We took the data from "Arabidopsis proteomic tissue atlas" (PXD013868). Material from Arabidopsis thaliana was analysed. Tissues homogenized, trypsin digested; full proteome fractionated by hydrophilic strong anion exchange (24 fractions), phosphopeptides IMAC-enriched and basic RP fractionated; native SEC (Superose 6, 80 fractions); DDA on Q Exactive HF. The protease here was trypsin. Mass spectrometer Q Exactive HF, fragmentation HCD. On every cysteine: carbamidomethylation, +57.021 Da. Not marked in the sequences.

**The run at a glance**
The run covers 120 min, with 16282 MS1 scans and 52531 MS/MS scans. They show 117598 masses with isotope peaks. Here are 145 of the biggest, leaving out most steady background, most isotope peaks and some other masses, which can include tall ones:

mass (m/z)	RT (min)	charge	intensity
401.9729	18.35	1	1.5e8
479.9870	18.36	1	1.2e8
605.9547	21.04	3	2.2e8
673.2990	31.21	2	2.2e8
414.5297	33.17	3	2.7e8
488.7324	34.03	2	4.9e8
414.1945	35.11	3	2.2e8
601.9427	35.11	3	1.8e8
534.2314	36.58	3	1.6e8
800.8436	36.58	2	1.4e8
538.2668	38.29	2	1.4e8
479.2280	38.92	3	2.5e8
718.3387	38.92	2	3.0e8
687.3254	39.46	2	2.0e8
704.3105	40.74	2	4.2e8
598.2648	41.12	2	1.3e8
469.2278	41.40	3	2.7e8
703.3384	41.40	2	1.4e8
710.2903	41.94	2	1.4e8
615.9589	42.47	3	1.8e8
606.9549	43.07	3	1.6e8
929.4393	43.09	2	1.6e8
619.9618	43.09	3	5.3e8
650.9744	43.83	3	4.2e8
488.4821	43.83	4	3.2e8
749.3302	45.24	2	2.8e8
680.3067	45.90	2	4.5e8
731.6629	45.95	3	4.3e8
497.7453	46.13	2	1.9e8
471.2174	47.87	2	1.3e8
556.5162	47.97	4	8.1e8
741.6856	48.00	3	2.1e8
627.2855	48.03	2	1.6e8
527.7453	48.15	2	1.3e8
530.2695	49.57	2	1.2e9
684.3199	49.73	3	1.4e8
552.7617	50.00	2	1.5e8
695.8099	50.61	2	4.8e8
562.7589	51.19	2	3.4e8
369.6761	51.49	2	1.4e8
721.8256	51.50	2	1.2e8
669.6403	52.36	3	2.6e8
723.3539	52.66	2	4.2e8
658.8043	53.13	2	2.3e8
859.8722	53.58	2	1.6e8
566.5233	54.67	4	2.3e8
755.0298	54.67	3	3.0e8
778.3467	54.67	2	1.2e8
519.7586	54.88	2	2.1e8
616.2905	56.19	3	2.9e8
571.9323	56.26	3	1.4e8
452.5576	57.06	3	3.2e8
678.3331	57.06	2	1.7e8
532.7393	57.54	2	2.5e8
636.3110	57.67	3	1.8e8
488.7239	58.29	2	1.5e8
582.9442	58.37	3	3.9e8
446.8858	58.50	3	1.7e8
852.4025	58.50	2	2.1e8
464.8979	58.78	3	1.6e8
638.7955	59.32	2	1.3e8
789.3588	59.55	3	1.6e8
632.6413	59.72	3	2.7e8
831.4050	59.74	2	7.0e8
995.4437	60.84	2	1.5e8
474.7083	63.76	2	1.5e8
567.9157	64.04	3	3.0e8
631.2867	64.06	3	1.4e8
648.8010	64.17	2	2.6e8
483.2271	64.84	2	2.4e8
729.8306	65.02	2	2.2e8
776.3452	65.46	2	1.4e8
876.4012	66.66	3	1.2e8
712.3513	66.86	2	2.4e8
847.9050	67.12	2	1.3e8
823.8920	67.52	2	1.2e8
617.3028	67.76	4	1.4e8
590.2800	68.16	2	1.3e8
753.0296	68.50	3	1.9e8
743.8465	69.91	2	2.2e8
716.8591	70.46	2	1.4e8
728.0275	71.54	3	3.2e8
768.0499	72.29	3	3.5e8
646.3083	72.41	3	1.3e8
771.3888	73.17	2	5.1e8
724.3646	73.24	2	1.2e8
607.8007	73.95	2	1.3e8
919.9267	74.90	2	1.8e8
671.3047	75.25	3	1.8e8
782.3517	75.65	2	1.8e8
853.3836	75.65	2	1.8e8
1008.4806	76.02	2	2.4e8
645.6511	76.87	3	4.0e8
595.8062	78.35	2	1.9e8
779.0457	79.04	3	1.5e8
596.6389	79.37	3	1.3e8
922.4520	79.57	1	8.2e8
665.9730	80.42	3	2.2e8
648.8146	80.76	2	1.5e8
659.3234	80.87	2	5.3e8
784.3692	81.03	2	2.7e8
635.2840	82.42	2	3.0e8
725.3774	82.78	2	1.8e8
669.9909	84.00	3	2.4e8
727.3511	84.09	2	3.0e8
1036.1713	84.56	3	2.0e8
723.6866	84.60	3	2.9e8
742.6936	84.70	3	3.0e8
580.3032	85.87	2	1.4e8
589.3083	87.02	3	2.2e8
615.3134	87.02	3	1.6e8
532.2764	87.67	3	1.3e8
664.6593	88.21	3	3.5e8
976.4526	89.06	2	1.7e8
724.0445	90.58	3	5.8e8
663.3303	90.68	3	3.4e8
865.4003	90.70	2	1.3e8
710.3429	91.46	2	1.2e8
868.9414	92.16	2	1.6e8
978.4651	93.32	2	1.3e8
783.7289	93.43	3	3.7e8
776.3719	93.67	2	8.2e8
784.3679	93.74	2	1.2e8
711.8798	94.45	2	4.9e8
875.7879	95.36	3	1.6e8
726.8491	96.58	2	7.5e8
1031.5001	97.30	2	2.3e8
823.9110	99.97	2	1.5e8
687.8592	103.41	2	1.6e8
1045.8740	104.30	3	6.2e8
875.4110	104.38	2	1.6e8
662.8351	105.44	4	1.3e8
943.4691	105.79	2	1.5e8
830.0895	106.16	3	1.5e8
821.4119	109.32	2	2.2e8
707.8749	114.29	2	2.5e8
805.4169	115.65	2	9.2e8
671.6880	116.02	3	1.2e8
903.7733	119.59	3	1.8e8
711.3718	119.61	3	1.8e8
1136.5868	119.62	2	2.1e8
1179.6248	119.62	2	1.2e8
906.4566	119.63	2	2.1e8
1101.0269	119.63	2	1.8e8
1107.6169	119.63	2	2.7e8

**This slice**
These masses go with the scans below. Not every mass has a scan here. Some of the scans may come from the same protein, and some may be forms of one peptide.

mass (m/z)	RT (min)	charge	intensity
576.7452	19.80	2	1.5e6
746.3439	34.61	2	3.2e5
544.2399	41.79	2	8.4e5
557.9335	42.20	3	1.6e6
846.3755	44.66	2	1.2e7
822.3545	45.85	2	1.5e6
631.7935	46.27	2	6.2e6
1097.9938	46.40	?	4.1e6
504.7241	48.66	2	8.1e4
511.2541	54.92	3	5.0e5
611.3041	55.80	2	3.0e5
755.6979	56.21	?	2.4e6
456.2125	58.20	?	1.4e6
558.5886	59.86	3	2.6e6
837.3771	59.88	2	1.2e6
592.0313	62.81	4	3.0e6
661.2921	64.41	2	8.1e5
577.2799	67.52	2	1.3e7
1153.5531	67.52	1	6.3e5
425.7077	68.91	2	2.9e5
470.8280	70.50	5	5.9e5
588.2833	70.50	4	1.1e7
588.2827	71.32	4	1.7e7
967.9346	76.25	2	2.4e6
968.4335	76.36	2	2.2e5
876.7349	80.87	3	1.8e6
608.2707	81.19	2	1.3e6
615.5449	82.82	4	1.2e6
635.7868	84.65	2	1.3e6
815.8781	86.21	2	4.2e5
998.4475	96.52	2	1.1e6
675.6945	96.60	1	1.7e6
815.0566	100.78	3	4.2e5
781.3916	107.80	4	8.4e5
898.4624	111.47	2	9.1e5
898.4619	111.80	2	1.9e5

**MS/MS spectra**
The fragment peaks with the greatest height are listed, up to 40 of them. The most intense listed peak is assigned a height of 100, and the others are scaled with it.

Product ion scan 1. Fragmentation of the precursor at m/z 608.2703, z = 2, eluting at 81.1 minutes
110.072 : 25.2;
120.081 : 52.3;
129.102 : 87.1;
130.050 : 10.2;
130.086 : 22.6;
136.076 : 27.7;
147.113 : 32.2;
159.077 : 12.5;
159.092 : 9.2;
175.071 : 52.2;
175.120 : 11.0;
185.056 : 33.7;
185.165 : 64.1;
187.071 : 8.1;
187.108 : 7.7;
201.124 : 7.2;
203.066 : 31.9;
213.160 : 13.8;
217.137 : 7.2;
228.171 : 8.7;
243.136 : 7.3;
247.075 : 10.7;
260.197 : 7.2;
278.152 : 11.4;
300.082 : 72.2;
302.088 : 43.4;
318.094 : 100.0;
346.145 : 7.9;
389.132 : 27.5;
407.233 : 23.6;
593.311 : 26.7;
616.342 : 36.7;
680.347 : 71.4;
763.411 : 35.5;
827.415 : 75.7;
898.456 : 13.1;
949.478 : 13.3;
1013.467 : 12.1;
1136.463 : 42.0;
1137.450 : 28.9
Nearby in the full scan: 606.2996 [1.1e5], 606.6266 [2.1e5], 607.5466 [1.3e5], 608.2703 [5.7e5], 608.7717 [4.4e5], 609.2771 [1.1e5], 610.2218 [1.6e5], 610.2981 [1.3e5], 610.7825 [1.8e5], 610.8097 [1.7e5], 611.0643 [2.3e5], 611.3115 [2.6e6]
Fragment matches:
147.113: y1+
260.197: y2+
407.233: y3+
593.311: y4+
680.347: y5+
827.415: y6+
898.456: y7+
1013.467: y8+
203.066: b2+
318.094: b3+
389.132: b4+
129.102: y1-H2O+
130.086: y1-NH3+
616.342: y5-CH4SO+
763.411: y6-CH4SO+
949.478: y8-CH4SO+
185.056: b2-H2O+
300.082: b3-H2O+
175.071: a2+
159.077: int. DA-CO
187.071: int. DA
120.081: Imm-F
159.092: Imm-W
Hits:
1) DSDAFSWM(ox)LK 0.99
From: Elongator complex protein 1 (ELP1, Q9FNA4)

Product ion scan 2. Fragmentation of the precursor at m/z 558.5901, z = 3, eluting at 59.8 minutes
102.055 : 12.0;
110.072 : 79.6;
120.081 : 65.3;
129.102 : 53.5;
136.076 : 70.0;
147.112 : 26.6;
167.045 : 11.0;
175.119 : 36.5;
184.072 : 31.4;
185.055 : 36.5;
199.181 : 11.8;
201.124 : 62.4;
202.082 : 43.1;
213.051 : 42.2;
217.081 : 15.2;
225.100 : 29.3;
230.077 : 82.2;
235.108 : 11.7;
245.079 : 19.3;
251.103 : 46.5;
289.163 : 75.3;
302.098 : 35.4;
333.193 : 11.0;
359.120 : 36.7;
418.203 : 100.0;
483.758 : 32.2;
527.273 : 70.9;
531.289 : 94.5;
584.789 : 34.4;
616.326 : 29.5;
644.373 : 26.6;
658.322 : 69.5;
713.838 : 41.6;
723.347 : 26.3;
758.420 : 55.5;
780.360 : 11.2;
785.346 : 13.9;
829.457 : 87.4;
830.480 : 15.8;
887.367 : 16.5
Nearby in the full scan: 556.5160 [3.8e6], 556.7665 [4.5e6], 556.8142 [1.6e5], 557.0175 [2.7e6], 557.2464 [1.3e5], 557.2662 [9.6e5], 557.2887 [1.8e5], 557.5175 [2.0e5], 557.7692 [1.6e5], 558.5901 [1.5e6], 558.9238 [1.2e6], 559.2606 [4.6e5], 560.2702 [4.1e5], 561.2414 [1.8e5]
Fragment matches:
175.119: y1+
289.163: y2+
418.203: y3+
531.289: y4+
644.373: y5+
758.420: y6+
829.457: y7+
483.758: y8++
527.273: y9++
584.789: y10++
658.322: y11++
780.360: y13++
230.077: b2+
359.120: b3+
713.838: y12-H2O++
213.051: b2-NH3+
202.082: a2+
217.081: int. DE-CO
225.100: int. SH
245.079: int. DE
102.055: Imm-E
110.072: Imm-H
120.081: Imm-F
Hits:
1) NDEFDSHANILENR 0.99
From: Molybdenum cofactor sulfurase (ABA3, Q9C5X8)

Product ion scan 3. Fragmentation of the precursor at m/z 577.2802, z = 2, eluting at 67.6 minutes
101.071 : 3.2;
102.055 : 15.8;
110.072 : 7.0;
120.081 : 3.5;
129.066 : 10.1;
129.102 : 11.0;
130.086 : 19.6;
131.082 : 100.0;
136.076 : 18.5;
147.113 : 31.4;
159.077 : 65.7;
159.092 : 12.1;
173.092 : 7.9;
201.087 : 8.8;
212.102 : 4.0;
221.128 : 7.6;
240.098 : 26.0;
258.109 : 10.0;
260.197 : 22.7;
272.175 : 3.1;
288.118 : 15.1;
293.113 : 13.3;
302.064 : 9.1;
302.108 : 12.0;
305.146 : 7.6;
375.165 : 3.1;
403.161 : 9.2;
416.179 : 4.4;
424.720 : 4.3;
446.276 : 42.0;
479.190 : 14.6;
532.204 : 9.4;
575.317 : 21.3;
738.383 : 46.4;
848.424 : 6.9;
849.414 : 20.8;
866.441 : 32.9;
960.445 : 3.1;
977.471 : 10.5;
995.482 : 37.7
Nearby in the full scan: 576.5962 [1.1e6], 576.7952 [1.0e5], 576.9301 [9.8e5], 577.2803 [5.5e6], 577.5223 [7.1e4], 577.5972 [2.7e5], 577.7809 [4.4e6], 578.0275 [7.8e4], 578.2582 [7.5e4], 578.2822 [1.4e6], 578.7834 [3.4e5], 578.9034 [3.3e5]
Fragment matches:
147.113: y1+
260.197: y2+
446.276: y3+
575.317: y4+
738.383: y5+
866.441: y6+
995.482: y7+
159.077: b2+
288.118: b3+
416.179: b4+
129.102: y1-H2O+
130.086: y1-NH3+
848.424: y6-H2O+
849.414: y6-NH3+
424.720: y6-H2O++
977.471: y7-H2O+
131.082: a2+
173.092: int. AE-CO
201.087: int. AE
240.098: int. EQ-H2O
258.109: int. EQ
293.113: int. YE
479.190: int. YEW
101.071: Imm-Q
102.055: Imm-E
136.076: Imm-Y
159.092: Imm-W
Hits:
1) SAEQYEWLK 0.99
From: Purple acid phosphatase 15 (PAP15, Q9SFU3)

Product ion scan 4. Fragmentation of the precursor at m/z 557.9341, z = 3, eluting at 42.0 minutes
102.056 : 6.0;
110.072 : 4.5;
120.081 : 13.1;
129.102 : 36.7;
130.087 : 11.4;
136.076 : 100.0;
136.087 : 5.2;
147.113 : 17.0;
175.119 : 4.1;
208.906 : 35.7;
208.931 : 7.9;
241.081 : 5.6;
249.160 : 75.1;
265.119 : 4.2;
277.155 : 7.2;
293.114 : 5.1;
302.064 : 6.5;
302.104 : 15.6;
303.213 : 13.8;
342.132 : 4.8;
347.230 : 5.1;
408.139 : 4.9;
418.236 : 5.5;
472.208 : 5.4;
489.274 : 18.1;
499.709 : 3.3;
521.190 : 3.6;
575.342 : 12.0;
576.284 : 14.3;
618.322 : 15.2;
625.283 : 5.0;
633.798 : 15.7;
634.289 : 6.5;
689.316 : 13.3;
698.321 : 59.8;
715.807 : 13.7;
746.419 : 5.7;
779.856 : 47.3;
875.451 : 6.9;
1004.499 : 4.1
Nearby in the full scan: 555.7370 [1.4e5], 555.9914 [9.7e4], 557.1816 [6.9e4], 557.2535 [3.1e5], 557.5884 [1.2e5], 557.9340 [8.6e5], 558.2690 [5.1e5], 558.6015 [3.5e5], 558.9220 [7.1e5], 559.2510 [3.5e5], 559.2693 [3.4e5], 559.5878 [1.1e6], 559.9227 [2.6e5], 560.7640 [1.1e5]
Fragment matches:
147.113: y1+
303.213: y2+
418.236: y3+
489.274: y4+
618.322: y5+
746.419: y6+
875.451: y7+
1004.499: y8+
576.284: y9++
633.798: y10++
698.321: y11++
779.856: y12++
277.155: b2+
129.102: y1-H2O+
130.087: y1-NH3+
625.283: y10-NH3++
689.316: y11-H2O++
249.160: a2+
265.119: int. YE-CO
293.114: int. YE
408.139: int. YED
521.190: int. EDFE
102.056: Imm-E
120.081: Imm-F
136.076: Imm-Y
Hits:
1) LYEDFEEKEADRK 0.99
From: ASI1-immunoprecipitated protein 3 (AIPP3, Q8RXT5)

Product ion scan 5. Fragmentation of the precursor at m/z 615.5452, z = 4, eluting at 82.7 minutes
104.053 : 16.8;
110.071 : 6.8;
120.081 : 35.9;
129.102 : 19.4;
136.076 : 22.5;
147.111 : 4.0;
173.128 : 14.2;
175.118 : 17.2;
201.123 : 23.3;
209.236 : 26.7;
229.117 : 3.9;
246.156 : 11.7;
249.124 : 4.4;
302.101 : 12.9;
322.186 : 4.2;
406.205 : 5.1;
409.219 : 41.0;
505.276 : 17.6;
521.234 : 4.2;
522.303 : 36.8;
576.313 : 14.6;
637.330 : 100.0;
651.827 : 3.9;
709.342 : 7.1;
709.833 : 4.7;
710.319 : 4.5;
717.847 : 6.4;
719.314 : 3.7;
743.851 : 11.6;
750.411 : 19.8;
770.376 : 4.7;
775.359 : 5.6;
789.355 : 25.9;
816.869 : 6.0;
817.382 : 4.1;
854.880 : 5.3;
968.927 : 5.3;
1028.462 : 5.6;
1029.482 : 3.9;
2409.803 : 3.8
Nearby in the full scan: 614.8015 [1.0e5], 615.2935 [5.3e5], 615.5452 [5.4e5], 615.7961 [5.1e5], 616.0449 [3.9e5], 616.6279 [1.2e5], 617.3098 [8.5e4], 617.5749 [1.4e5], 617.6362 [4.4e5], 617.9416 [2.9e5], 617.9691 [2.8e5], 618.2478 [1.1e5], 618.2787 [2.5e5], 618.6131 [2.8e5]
Fragment matches:
175.118: y1+
246.156: y2+
409.219: y3+
522.303: y4+
637.330: y5+
750.411: y6+
406.205: b3+
505.276: b4+
576.313: b5+
651.827: b11++
709.342: b12++
789.355: b13++
854.880: b14++
968.927: b16++
201.123: int. ID-CO
229.117: int. ID
104.053: Imm-M
110.071: Imm-H
136.076: Imm-Y
Hits:
1) KYNVAPTIDHYDCMIDIYAR with an M+1 precursor 0.99
From: Pentatricopeptide repeat-containing protein At5g13270, chloroplastic (PCMP-H90, Q9LYU9)

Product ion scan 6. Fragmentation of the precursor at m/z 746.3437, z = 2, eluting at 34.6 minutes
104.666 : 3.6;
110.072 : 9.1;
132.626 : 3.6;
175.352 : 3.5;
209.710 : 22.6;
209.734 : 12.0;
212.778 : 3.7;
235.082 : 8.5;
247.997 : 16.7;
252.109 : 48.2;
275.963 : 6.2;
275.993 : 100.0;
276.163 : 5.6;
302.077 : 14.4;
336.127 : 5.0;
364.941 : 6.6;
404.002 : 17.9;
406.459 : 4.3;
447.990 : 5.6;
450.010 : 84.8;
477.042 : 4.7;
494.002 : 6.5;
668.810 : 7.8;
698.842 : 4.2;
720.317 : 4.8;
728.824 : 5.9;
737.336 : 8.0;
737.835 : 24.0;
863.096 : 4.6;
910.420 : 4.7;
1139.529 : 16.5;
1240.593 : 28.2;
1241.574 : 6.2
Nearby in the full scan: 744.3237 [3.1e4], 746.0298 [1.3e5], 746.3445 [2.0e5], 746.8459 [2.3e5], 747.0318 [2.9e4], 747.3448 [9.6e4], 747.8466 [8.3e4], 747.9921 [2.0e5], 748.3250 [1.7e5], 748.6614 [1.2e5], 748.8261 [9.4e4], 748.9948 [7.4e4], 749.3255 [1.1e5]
Fragment matches:
910.420: y7+
1139.529: y9+
1240.593: y10+
252.109: b2+
235.082: b2-NH3+
336.127: b3-NH3+
737.336: parent-H2O++
737.835: parent-NH3++
110.072: Imm-H
Hits:
1) NHTTQSEYENLR 0.90
From: Acyl-CoA-binding domain-containing protein 1 (ACBP1, Q9SM23)

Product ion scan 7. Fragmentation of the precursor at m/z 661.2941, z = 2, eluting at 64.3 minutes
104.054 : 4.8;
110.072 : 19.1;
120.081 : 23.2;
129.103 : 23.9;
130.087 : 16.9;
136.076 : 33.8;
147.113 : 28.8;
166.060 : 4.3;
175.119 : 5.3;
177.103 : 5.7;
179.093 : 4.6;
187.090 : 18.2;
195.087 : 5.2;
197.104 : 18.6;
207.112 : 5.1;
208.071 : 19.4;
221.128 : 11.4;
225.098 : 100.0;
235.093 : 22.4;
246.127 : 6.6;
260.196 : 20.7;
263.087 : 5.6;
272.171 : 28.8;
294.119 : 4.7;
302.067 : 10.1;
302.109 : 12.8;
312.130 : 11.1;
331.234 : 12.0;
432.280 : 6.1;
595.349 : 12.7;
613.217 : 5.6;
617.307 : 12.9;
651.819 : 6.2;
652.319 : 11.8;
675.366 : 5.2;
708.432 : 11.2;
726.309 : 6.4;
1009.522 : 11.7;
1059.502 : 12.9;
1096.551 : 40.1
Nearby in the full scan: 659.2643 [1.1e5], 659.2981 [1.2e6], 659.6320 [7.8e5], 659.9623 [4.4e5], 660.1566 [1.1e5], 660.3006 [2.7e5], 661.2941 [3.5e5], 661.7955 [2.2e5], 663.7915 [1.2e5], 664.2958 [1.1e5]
Fragment matches:
147.113: y1+
1059.502: y9+
263.087: b2+
129.103: y1-H2O+
130.087: y1-NH3+
235.093: a2+
104.054: Imm-M
136.076: Imm-Y
Hits:
1) MMEDVTAYYAK 0.60
2) something else 0.40
From: Flavin-containing monooxygenase FMO GS-OX5 (FMOGS-OX5, A8MRX0), if the peptide is right

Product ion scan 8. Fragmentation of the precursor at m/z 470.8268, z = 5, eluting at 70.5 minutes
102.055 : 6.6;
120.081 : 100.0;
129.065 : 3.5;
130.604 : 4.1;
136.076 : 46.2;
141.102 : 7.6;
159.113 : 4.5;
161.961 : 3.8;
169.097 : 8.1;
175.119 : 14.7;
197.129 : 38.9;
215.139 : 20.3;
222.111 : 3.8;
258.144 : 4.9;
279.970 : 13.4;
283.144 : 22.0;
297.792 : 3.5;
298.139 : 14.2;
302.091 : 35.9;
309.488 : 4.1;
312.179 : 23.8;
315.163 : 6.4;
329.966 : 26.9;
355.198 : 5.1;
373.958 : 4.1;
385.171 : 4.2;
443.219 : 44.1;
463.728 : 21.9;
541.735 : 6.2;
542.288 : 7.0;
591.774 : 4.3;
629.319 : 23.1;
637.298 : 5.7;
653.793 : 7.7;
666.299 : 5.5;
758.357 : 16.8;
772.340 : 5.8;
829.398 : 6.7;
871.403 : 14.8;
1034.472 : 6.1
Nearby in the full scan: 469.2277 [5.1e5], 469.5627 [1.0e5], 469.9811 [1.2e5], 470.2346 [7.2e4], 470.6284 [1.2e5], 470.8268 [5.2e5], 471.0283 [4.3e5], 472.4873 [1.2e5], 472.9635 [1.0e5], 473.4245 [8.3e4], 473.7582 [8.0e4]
Fragment matches:
175.119: y1+
312.179: y2+
443.219: y3+
222.111: y3++
542.288: y4+
629.319: y5+
315.163: y5++
758.357: y6+
829.398: y7+
463.728: y8++
309.488: y8+++
653.793: b10-H2O++
102.055: a1+
215.139: a2+
141.102: int. PA-CO
169.097: int. PA
197.129: int. VP
298.139: int. PAE
385.171: int. PAES
120.081: Imm-F
136.076: Imm-Y
Hits:
1) ELFYSFHRDEVPAESVMHR with an M+1 precursor 0.90
From: ASI1-immunoprecipitated protein 3 (AIPP3, Q8RXT5)

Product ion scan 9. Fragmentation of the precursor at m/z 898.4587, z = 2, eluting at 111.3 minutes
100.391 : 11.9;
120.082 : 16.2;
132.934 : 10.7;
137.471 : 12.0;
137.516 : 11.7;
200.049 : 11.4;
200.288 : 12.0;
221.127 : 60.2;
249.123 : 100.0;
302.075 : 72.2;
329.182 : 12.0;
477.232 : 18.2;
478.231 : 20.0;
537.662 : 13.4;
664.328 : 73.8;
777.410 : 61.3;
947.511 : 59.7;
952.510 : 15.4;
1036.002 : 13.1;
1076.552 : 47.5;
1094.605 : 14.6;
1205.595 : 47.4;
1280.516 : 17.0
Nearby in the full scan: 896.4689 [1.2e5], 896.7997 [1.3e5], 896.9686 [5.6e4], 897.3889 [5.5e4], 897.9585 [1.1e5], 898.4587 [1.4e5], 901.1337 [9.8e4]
Fragment matches:
664.328: y6+
777.410: y7+
947.511: y9+
1076.552: y10+
1205.595: y11+
249.123: b2+
477.232: b4+
221.127: a2+
120.082: Imm-F
Hits:
1) TFIDLEEGLLSVESSR with an M+1 precursor 0.99
From: Molybdenum cofactor sulfurase (ABA3, Q9C5X8)

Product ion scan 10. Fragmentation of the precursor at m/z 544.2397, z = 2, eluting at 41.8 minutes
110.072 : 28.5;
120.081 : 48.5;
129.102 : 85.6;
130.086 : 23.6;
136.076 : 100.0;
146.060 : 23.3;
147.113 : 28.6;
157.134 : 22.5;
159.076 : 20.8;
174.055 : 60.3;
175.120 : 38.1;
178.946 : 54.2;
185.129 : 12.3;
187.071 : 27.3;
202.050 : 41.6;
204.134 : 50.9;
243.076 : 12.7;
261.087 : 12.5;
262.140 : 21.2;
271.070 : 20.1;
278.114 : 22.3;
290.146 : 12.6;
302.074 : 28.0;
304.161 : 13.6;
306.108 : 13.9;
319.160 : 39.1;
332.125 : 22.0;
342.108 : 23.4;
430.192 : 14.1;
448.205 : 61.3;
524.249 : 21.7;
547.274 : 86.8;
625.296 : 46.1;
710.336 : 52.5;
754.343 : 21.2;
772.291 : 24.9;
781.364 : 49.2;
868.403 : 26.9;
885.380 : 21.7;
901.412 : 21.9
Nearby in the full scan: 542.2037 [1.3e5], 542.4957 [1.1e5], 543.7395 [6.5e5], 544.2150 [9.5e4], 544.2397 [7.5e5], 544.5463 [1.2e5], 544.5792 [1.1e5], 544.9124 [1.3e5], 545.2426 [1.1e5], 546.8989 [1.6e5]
Fragment matches:
175.120: y1+
304.161: y2+
524.249: y4+
625.296: y5+
754.343: y6+
901.412: y7+
187.071: b2+
159.076: a2+
120.081: Imm-F
136.076: Imm-Y
Hits:
1) GEFETGYER 0.99
From: T10F20.8 protein (At1g18070, Q9LMS7)

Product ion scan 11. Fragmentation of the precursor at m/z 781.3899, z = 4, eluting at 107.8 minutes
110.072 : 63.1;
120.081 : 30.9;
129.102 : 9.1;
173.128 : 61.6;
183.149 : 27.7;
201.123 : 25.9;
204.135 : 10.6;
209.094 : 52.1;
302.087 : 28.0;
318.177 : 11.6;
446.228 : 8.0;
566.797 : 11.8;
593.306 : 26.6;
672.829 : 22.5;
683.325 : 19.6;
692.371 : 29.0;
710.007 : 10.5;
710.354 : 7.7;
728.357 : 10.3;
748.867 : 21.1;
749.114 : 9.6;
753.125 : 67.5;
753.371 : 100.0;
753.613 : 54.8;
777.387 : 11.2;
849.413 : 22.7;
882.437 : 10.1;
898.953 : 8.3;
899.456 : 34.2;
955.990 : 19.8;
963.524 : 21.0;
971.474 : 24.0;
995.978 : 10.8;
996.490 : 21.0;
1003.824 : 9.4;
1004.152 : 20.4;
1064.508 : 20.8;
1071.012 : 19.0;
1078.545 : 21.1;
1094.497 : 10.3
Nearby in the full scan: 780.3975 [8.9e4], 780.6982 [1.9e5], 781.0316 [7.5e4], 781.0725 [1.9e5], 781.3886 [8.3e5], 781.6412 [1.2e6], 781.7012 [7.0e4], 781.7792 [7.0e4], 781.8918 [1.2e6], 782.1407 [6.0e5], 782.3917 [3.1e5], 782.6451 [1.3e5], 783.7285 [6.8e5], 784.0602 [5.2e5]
Fragment matches:
204.135: y2+
318.177: y3+
593.306: y5+
692.371: y6+
963.524: y9+
1078.545: y10+
672.829: y12++
995.978: y18++
1064.508: y19++
710.007: y19+++
971.474: y26+++
1003.824: y27+++
882.437: b8+
566.797: b10++
129.102: y1-H2O+
183.149: a2+
110.072: Imm-H
120.081: Imm-F
1004.152: y27+++ 13C
Hits:
1) LPGSNNLWLHSMIESVHEDGTIVFQNGK 0.90
From: Flavin-containing monooxygenase FMO GS-OX5 (FMOGS-OX5, A8MRX0)

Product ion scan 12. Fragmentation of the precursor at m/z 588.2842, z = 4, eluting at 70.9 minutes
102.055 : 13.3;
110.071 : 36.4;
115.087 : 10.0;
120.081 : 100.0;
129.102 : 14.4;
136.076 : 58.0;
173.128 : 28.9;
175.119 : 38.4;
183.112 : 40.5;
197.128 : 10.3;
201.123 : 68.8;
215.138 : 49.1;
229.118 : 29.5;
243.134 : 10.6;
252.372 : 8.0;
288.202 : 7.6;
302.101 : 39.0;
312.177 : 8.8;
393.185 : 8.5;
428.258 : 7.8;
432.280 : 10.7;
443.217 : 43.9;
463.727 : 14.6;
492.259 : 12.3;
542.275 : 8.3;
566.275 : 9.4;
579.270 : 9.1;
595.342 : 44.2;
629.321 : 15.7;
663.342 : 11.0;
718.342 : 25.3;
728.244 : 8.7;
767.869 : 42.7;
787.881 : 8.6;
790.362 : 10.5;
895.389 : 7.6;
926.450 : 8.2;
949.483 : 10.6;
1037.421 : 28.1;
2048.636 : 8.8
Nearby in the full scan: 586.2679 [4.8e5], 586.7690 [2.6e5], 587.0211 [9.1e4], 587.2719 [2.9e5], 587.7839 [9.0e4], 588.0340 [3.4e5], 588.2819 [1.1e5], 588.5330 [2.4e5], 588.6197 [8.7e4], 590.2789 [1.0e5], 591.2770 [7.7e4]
Fragment matches:
175.119: y1+
312.177: y2+
443.217: y3+
629.321: y5+
926.450: y8+
463.727: y8++
243.134: b2+
102.055: a1+
215.138: a2+
197.128: int. VP
201.123: int. EV-CO
229.118: int. EV
110.071: Imm-H
120.081: Imm-F
136.076: Imm-Y
Hits:
1) ELFYSFHRDEVPAESVMHR with an M+1 precursor 0.90
From: ASI1-immunoprecipitated protein 3 (AIPP3, Q8RXT5)

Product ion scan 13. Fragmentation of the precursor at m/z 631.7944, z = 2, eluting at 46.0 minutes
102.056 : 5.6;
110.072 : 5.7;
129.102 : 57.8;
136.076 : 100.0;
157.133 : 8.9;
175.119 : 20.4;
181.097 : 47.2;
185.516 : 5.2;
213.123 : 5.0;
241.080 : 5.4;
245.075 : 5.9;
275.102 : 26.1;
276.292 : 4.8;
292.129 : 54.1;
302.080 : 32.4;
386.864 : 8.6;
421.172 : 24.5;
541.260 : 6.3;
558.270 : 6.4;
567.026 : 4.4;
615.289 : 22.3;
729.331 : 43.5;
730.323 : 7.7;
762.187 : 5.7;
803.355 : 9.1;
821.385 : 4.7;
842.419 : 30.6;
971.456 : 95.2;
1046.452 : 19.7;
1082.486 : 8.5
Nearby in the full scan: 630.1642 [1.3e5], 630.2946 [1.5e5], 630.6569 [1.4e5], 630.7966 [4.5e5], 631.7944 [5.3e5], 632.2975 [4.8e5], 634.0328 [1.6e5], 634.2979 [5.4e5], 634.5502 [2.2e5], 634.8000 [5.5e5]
Fragment matches:
175.119: y1+
558.270: y4+
615.289: y5+
729.331: y6+
842.419: y7+
971.456: y8+
292.129: b2+
421.172: b3+
1082.486: y9-NH3+
541.260: y9-H2O++
275.102: b2-NH3+
102.056: Imm-E
136.076: Imm-Y
Hits:
1) YQEINGGYYR 0.99
From: Flavin-containing monooxygenase FMO GS-OX5 (FMOGS-OX5, A8MRX0)

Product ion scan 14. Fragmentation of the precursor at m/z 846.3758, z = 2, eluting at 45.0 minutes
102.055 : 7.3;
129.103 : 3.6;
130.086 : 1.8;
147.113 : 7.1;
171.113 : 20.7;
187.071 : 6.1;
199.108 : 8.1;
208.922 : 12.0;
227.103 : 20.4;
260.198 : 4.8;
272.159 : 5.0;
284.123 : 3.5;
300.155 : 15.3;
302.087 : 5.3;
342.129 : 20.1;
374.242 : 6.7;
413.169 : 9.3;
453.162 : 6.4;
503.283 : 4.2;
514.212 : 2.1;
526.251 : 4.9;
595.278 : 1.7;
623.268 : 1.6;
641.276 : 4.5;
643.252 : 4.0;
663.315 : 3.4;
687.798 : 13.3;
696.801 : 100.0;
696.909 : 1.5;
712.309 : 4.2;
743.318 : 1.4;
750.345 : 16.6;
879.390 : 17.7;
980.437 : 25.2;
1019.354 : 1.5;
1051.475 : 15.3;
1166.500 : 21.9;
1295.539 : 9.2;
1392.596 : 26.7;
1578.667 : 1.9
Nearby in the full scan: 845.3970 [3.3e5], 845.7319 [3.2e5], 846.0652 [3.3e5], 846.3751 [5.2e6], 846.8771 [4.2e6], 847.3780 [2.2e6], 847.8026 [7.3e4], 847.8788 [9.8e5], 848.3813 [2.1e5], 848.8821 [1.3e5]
Fragment matches:
147.113: y1+
260.198: y2+
374.242: y3+
503.283: y4+
663.315: y5+
750.345: y6+
879.390: y7+
980.437: y8+
1051.475: y9+
1166.500: y10+
1295.539: y11+
1392.596: y12+
696.801: y12++
1578.667: y14+
171.113: b2+
300.155: b3+
526.251: b5+
641.276: b6+
712.309: b7+
129.103: y1-H2O+
130.086: y1-NH3+
687.798: y12-H2O++
623.268: b6-H2O+
272.159: a3+
187.071: int. GE
199.108: int. EP-CO
227.103: int. EP
284.123: int. GEP
342.129: int. PED
413.169: int. GEPE
514.212: int. PEDAT
102.055: Imm-E
Hits:
1) IGEPEDATESCENLK 0.99
From: Elongator complex protein 1 (ELP1, Q9FNA4)

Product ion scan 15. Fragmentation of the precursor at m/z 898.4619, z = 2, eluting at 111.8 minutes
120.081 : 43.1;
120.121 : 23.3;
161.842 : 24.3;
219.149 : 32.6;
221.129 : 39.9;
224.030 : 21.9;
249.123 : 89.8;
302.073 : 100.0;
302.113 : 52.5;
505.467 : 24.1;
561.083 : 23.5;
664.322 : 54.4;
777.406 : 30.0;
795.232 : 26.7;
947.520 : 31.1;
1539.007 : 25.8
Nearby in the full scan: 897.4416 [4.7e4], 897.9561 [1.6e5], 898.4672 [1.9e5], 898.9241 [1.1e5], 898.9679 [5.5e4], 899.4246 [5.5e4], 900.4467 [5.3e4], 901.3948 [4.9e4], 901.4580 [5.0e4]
Fragment matches:
664.322: y6+
777.406: y7+
947.520: y9+
249.123: b2+
221.129: a2+
120.081: Imm-F
Hits:
1) TFIDLEEGLLSVESSR with an M+1 precursor 0.90
From: Molybdenum cofactor sulfurase (ABA3, Q9C5X8)

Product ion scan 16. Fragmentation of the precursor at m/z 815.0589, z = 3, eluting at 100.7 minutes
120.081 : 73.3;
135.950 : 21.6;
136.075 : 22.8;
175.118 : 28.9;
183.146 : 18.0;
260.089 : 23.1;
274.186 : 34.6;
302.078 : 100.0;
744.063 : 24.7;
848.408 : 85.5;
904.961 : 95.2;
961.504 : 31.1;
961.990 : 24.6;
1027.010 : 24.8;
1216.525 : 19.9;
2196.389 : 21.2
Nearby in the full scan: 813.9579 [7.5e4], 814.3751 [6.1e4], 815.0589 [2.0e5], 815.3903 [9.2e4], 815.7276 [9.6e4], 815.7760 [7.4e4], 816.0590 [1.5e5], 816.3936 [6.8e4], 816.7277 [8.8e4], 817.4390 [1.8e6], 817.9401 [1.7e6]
Fragment matches:
175.118: y1+
848.408: y13++
904.961: y14++
961.504: y15++
1027.010: y16++
260.089: b3+
120.081: Imm-F
136.075: Imm-Y
Hits:
1) DGSMMILGQWFYRPEEAEKR 0.90
From: ASI1-immunoprecipitated protein 3 (AIPP3, Q8RXT5)

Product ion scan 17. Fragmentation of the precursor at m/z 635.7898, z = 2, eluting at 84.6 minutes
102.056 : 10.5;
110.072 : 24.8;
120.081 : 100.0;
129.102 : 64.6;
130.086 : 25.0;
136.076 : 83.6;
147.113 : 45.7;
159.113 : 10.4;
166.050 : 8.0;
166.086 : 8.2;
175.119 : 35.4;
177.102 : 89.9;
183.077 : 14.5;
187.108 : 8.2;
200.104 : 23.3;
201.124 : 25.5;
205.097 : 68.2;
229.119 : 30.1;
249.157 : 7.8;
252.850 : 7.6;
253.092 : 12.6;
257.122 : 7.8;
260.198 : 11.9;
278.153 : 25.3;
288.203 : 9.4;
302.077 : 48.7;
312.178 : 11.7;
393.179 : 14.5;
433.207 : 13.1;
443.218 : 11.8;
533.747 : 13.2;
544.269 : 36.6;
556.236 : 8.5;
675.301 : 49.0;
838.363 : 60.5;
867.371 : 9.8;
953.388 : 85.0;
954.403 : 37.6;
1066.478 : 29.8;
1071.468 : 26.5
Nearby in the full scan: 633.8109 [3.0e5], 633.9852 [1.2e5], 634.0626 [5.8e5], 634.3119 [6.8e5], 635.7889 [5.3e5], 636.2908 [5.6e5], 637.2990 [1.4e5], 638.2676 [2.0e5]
Fragment matches:
175.119: y1+
312.178: y2+
443.218: y3+
544.269: y4+
675.301: y5+
838.363: y6+
953.388: y7+
1066.478: y8+
533.747: y8++
205.097: b2+
433.207: b4+
177.102: a2+
201.124: int. LD-CO
229.119: int. LD
110.072: Imm-H
120.081: Imm-F
136.076: Imm-Y
Hits:
1) GFLDYMTMHR 0.99
From: Probable transcription factor At3g04930 (At3g04930, Q9CAV7)

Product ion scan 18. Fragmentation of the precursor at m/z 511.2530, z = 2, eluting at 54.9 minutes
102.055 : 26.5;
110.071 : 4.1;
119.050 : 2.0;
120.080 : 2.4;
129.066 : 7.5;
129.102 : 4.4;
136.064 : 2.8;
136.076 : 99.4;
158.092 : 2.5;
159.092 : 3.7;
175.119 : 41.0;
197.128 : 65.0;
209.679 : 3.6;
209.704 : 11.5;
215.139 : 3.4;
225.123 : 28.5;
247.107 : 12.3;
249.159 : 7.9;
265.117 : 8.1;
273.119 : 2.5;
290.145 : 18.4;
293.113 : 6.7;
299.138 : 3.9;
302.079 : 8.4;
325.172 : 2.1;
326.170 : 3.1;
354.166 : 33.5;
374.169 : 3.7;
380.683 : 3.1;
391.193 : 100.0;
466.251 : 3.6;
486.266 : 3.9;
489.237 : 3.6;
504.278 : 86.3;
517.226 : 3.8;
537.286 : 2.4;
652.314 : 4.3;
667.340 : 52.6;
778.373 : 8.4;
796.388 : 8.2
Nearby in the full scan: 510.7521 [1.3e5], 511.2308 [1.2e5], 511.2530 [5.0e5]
Fragment matches:
175.119: y1+
290.145: y2+
391.193: y3+
504.278: y4+
667.340: y5+
158.092: y1-NH3+
273.119: y2-NH3+
374.169: y3-NH3+
486.266: y4-H2O+
325.172: y5-H2O++
778.373: y6-NH3+
102.055: a1+
197.128: int. LT-H2O
215.139: int. LT
136.076: Imm-Y
Hits:
1) EPQYLTDR 0.95
From: Ta11-like non-LTR retrotransposon (AN1_LOCUS12775, A0A654F712)

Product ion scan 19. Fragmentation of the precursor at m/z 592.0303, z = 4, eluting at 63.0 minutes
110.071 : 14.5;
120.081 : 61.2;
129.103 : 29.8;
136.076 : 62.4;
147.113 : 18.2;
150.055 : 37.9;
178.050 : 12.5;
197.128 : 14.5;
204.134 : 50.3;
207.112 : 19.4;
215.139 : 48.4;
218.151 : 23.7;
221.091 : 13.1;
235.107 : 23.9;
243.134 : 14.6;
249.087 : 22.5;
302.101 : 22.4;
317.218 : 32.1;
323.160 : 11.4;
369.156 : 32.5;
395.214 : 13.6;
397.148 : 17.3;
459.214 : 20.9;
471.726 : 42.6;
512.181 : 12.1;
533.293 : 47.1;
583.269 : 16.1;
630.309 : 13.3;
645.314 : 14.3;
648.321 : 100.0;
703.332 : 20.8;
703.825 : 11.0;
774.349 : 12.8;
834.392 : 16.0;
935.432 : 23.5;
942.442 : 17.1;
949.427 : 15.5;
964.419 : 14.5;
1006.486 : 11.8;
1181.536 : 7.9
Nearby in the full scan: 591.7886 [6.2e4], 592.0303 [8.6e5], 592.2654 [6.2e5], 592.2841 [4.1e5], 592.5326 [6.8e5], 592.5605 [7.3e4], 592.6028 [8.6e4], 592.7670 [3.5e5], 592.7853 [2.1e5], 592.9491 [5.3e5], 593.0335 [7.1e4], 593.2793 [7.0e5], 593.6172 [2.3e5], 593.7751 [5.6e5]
Fragment matches:
459.214: y3+
645.314: y5+
323.160: y5++
774.349: y6+
942.442: y8+
471.726: y8++
243.134: b2+
395.214: y3-CH4SO+
703.332: b11-H2O++
703.825: b11-NH3++
215.139: a2+
110.071: Imm-H
120.081: Imm-F
136.076: Imm-Y
Hits:
1) ELFYSFHRDEVPAESVM(ox)HR 0.90
From: ASI1-immunoprecipitated protein 3 (AIPP3, Q8RXT5)

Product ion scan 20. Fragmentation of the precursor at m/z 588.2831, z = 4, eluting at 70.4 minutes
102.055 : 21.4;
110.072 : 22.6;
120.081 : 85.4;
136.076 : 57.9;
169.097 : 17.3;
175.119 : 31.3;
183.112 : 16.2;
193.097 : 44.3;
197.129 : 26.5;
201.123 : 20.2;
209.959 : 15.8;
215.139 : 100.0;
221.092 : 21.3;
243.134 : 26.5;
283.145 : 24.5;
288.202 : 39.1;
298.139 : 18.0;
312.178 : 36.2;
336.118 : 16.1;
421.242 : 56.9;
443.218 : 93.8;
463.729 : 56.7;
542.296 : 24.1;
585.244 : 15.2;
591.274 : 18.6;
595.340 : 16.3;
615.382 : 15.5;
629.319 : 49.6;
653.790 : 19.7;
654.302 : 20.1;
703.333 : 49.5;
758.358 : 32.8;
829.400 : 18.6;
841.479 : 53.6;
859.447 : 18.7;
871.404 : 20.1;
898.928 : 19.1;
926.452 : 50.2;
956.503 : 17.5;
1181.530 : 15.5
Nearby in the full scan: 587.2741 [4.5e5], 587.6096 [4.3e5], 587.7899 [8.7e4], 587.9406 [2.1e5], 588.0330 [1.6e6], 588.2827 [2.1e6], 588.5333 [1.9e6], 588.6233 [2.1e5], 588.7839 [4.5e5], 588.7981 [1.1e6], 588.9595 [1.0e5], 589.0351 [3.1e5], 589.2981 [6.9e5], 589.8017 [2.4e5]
Fragment matches:
175.119: y1+
312.178: y2+
443.218: y3+
629.319: y5+
758.358: y6+
829.400: y7+
926.452: y8+
463.729: y8++
898.928: y15++
243.134: b2+
653.790: b10-H2O++
703.333: b11-H2O++
102.055: a1+
215.139: a2+
169.097: int. PA
197.129: int. VP
298.139: int. PAE
110.072: Imm-H
120.081: Imm-F
136.076: Imm-Y
Hits:
1) ELFYSFHRDEVPAESVMHR with an M+1 precursor 0.99
From: ASI1-immunoprecipitated protein 3 (AIPP3, Q8RXT5)

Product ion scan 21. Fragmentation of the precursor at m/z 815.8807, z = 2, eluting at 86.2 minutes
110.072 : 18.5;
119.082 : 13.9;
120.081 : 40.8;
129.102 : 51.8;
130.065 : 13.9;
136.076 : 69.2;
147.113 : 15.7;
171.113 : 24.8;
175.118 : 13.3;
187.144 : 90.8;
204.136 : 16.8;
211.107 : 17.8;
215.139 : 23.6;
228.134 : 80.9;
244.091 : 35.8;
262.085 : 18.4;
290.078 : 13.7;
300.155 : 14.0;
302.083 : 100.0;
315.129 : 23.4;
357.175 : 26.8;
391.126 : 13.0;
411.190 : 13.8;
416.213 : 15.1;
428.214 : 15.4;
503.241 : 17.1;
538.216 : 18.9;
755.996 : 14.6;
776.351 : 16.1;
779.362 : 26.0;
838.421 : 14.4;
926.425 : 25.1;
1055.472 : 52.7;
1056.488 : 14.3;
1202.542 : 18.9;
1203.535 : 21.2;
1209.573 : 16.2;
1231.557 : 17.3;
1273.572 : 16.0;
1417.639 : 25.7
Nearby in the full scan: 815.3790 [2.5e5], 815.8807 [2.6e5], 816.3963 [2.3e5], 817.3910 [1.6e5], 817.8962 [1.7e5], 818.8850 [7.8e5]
Fragment matches:
147.113: y1+
538.216: y4+
779.362: y6+
926.425: y7+
1055.472: y8+
1202.542: y9+
1273.572: y10+
228.134: b2+
357.175: b3+
428.214: b4+
129.102: y1-H2O+
1209.573: y10-CH4SO+
211.107: b2-NH3+
411.190: b4-NH3+
315.129: int. NEA
120.081: Imm-F
1203.535: y9+ 13C
Hits:
1) LNEAFEFLQEM(ox)DK with an M+1 precursor 0.99
From: Pentatricopeptide repeat-containing protein At5g13270, chloroplastic (PCMP-H90, Q9LYU9)

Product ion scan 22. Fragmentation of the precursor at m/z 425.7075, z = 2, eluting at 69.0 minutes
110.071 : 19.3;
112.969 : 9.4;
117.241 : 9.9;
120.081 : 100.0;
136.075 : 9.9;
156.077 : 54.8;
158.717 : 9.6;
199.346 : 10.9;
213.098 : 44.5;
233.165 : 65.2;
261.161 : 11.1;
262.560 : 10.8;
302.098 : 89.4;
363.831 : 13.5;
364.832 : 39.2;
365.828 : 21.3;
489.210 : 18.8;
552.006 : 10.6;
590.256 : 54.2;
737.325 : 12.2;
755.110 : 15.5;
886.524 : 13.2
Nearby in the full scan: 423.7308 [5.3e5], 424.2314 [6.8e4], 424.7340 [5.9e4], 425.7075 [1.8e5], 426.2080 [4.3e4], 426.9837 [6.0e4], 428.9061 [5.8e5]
Fragment matches:
156.077: y1+
213.098: y2+
489.210: y4+
590.256: y5+
737.325: y6+
261.161: b2+
233.165: a2+
110.071: Imm-H
120.081: Imm-F
Hits:
1) LFTFEGH 0.99
From: Topless-related protein 2 (TPR2, Q9LRZ0)

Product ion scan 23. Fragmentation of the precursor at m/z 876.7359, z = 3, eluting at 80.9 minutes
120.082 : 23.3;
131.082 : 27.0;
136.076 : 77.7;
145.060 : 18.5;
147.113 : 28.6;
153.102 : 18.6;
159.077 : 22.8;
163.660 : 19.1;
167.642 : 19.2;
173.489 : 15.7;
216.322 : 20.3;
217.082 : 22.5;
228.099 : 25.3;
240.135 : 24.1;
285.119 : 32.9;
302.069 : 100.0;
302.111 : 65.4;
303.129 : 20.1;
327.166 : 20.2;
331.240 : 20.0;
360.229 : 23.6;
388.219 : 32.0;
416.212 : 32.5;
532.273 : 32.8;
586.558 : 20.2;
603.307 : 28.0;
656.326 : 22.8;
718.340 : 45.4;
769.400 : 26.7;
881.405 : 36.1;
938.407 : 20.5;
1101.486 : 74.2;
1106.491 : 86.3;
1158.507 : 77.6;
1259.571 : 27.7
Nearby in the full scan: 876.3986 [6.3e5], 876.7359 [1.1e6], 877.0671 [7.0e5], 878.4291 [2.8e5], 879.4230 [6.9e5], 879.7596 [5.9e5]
Fragment matches: -
Hits: not identified
A peptide near this m/z would explain some peaks: ASSGLSDGSAAHVDLTGGYYDAGDNVK, 3+, precursor 876.40. Ions: y1+ 147.113, b2+ 159.077, b4+ 303.129, b5+ 416.212, y5+ 532.273, y6+ 603.307, y7+ 718.340, y8+ 881.405, y10+ 1101.486, y11+ 1158.507

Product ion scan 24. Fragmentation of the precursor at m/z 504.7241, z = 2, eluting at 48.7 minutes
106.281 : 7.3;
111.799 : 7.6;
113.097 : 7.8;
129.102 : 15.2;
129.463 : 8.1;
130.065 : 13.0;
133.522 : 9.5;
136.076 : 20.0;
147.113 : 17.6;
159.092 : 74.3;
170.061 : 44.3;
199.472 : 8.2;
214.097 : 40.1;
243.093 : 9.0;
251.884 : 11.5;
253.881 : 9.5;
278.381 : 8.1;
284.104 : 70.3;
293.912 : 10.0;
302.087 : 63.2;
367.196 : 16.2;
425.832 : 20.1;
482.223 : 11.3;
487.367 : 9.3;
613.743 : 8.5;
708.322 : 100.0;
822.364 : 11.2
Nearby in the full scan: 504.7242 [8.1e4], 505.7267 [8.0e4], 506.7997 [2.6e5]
Fragment matches:
147.113: y1+
367.196: y3+
482.223: y4+
708.322: y6+
822.364: y7+
129.102: y1-H2O+
284.104: b2-NH3+
136.076: Imm-Y
159.092: Imm-W
Hits:
1) WNPEDGYK 0.99
From: Trigger factor-like protein TIG, Chloroplastic (TIG, Q8S9L5)

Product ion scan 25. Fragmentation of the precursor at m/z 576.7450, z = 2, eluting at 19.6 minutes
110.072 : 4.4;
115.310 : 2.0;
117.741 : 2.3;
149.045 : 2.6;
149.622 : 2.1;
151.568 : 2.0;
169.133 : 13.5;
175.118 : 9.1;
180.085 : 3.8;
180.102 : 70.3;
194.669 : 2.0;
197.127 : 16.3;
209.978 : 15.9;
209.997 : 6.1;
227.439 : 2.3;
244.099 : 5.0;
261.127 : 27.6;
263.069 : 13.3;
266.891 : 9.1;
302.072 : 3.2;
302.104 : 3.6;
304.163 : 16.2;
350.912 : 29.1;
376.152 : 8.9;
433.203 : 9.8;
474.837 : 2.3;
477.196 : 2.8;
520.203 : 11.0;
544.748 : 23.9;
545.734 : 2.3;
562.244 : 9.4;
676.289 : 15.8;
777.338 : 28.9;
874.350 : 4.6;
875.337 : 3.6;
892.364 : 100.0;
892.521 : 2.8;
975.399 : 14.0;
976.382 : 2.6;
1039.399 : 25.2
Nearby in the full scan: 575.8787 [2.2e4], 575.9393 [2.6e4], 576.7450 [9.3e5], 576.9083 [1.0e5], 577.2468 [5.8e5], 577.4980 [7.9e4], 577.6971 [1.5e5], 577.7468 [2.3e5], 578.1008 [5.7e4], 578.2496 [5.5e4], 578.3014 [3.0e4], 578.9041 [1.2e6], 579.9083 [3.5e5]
Fragment matches:
175.118: y1+
304.163: y2+
433.203: y3+
562.244: y4+
676.289: y5+
777.338: y6+
892.364: y7+
1039.399: y8+
520.203: y8++
261.127: b2+
376.152: b3+
477.196: b4+
874.350: y7-H2O+
875.337: y7-NH3+
975.399: y8-CH4SO+
197.127: b2-CH4SO+
544.748: parent-CH4SO++
263.069: int. M(ox)D
Hits:
1) IM(ox)DTNEEER 0.99
From: T10F20.8 protein (At1g18070, Q9LMS7)

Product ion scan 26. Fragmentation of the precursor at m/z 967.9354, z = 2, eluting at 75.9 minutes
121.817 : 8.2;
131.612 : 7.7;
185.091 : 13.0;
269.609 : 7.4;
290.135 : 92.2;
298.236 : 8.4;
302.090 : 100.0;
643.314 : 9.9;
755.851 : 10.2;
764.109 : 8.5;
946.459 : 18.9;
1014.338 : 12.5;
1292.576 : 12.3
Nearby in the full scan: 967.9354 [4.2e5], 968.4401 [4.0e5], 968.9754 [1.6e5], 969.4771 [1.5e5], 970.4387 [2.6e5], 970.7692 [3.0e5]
Fragment matches:
290.135: y3+
643.314: y7+
1292.576: b11+
Hits:
1) DDFSNVLKEEDPANAPSS 0.60
2) something else 0.40
From: AIG2-like protein B (AIG2LB, Q9FIX1), if the peptide is right

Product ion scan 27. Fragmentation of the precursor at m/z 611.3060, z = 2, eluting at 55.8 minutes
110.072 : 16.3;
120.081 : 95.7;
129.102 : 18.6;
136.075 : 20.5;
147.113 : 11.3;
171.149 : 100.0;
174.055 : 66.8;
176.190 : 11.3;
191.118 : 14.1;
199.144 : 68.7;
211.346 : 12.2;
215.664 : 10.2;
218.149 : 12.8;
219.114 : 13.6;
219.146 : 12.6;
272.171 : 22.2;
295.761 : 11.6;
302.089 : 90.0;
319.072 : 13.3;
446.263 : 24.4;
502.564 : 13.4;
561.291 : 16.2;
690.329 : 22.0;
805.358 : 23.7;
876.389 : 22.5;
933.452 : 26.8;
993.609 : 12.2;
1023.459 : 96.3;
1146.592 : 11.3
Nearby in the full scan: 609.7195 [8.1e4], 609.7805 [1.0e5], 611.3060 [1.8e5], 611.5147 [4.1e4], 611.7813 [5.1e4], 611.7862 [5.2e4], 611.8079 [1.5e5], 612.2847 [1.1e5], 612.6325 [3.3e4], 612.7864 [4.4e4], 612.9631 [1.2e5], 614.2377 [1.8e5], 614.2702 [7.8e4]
Fragment matches:
147.113: y1+
218.149: y2+
446.263: y4+
561.291: y5+
690.329: y6+
805.358: y7+
876.389: y8+
1023.459: y9+
199.144: b2+
129.102: y1-H2O+
171.149: a2+
191.118: int. FA-CO
219.114: int. FA
120.081: Imm-F
Hits:
1) VVFADEDDIAK 0.99
From: Pinoresinol reductase 1 (PRR1, Q9FVQ6)

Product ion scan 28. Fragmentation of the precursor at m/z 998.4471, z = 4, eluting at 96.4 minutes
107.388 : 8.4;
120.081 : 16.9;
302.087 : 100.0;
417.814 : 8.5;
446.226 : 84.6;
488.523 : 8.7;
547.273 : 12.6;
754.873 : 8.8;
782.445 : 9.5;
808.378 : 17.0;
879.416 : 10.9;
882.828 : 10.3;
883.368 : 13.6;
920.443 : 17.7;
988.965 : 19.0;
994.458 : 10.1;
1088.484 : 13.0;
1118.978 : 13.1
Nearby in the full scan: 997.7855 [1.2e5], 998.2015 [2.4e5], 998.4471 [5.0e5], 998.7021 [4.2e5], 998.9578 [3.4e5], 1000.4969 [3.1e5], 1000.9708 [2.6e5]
Fragment matches:
446.226: y4+
547.273: y5+
808.378: y7+
994.458: y8+
883.368: b8+
1088.484: b20++
120.081: Imm-F
Hits:
1) MAIEHADDPGKCPEPLTTPDPVMGGFCAWNFTPSDK with an M+2 precursor 0.60
2) something else 0.40
From: Purple acid phosphatase 15 (PAP15, Q9SFU3), if the peptide is right

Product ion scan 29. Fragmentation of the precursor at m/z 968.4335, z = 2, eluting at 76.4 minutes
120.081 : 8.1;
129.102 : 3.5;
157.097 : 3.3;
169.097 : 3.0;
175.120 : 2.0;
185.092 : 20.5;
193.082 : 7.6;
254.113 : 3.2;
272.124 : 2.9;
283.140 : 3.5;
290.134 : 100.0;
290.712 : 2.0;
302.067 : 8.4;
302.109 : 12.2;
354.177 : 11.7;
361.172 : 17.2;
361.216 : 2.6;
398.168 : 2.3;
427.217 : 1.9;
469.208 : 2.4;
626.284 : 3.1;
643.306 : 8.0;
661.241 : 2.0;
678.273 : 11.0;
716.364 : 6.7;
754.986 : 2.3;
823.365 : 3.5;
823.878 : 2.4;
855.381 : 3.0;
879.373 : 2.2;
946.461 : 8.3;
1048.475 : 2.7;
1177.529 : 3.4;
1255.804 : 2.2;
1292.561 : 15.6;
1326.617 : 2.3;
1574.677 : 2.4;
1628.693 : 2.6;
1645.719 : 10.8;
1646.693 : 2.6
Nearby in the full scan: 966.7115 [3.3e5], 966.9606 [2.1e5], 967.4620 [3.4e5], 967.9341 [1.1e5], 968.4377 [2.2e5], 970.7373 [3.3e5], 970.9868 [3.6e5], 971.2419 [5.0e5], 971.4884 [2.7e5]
Fragment matches:
193.082: y2+
290.134: y3+
361.172: y4+
643.306: y7+
678.273: b6+
1048.475: b9+
1177.529: b10+
1292.561: b11+
1574.677: b14+
1645.719: b15+
823.365: b15++
272.124: y3-H2O+
626.284: y7-NH3+
661.241: b6-NH3+
1628.693: b15-NH3+
157.097: int. PS-CO
169.097: int. PA
185.092: int. PS
283.140: int. PAN
354.177: int. PANA
398.168: int. DPAN
120.081: Imm-F
Hits:
1) DDFSNVLKEEDPANAPSS with an M+1 precursor 0.90
From: AIG2-like protein B (AIG2LB, Q9FIX1)

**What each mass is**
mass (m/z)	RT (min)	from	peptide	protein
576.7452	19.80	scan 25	IM(ox)DTNEEER	T10F20.8 protein (Q9LMS7)
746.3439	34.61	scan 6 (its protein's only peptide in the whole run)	NHTTQSEYENLR	ACBP1 (rests on one peptide)
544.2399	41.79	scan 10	GEFETGYER	T10F20.8 protein (Q9LMS7)
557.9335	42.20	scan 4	LYEDFEEKEADRK	AIPP3
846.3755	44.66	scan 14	IGEPEDATESCENLK	ELP1
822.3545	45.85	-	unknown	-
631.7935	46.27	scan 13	YQEINGGYYR	FMOGS-OX5
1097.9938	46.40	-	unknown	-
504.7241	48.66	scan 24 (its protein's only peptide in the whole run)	WNPEDGYK	TIG (rests on one peptide)
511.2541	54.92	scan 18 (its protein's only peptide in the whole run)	EPQYLTDR	Ta11-like non-LTR retrotransposon (A0A654F712) (rests on one peptide)
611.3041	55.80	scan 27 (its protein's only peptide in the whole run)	VVFADEDDIAK	PRR1 (rests on one peptide)
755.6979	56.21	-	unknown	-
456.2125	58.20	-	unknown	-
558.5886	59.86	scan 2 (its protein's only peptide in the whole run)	NDEFDSHANILENR	ABA3 (rests on one peptide)
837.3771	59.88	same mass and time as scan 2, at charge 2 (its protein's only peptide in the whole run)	NDEFDSHANILENR	ABA3 (rests on one peptide)
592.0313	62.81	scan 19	ELFYSFHRDEVPAESVM(ox)HR	AIPP3
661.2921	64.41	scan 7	MMEDVTAYYAK (uncertain)	FMOGS-OX5, if the peptide is right
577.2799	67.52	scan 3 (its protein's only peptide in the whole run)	SAEQYEWLK	PAP15 (rests on one peptide)
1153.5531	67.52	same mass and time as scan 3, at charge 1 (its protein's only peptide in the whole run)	SAEQYEWLK	PAP15 (rests on one peptide)
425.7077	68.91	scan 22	LFTFEGH	TPR2
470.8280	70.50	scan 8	ELFYSFHRDEVPAESVMHR with an M+1 precursor	AIPP3
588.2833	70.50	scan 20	ELFYSFHRDEVPAESVMHR with an M+1 precursor	AIPP3
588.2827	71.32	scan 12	ELFYSFHRDEVPAESVMHR with an M+1 precursor	AIPP3
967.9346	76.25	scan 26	DDFSNVLKEEDPANAPSS (uncertain)	AIG2LB, if the peptide is right
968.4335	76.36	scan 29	DDFSNVLKEEDPANAPSS with an M+1 precursor	AIG2LB
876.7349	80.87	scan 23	unknown	-
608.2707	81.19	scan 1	DSDAFSWM(ox)LK	ELP1
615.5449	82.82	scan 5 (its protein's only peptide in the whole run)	KYNVAPTIDHYDCMIDIYAR with an M+1 precursor	PCMP-H90 (rests on one peptide)
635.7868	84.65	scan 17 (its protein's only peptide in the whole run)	GFLDYMTMHR	At3g04930 (rests on one peptide)
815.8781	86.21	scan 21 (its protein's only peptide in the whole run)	LNEAFEFLQEM(ox)DK with an M+1 precursor	PCMP-H90 (rests on one peptide)
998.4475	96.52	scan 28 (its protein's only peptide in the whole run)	MAIEHADDPGKCPEPLTTPDPVMGGFCAWNFTPSDK with an M+2 precursor (uncertain)	PAP15, if the peptide is right (rests on one peptide)
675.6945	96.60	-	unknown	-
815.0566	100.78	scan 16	DGSMMILGQWFYRPEEAEKR	AIPP3
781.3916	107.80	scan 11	LPGSNNLWLHSMIESVHEDGTIVFQNGK	FMOGS-OX5
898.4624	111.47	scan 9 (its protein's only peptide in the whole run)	TFIDLEEGLLSVESSR with an M+1 precursor	ABA3 (rests on one peptide)
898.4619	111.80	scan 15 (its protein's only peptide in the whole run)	TFIDLEEGLLSVESSR with an M+1 precursor	ABA3 (rests on one peptide)

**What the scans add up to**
- Scans 1 and 14: 2 peptides of Elongator complex protein 1 (ELP1, Q9FNA4). These scans cover residues 267-281 and 1305-1314 of its 1319 residues.
- Scans 2, 9 and 15: 2 peptides of Molybdenum cofactor sulfurase (ABA3, Q9C5X8). These scans cover residues 586-601 and 619-632 of its 819 residues.
- Scans 4, 8, 12, 16, 19 and 20: 3 peptides of ASI1-immunoprecipitated protein 3 (AIPP3, Q8RXT5). These scans cover residues 46-58, 161-180 and 192-210 of its 587 residues.
- Scans 5 and 21: 2 peptides of Pentatricopeptide repeat-containing protein At5g13270, chloroplastic (PCMP-H90, Q9LYU9). These scans cover residues 64-76 and 517-536 of its 752 residues.
- Scans 10 and 25: 2 peptides of T10F20.8 protein (At1g18070, Q9LMS7). These scans cover residues 153-161 and 215-223 of its 543 residues.
- Scans 11 and 13: 2 peptides of Flavin-containing monooxygenase FMO GS-OX5 (FMOGS-OX5, A8MRX0). These scans cover residues 246-273 and 409-418 of its 459 residues. Scan 7 may belong here too.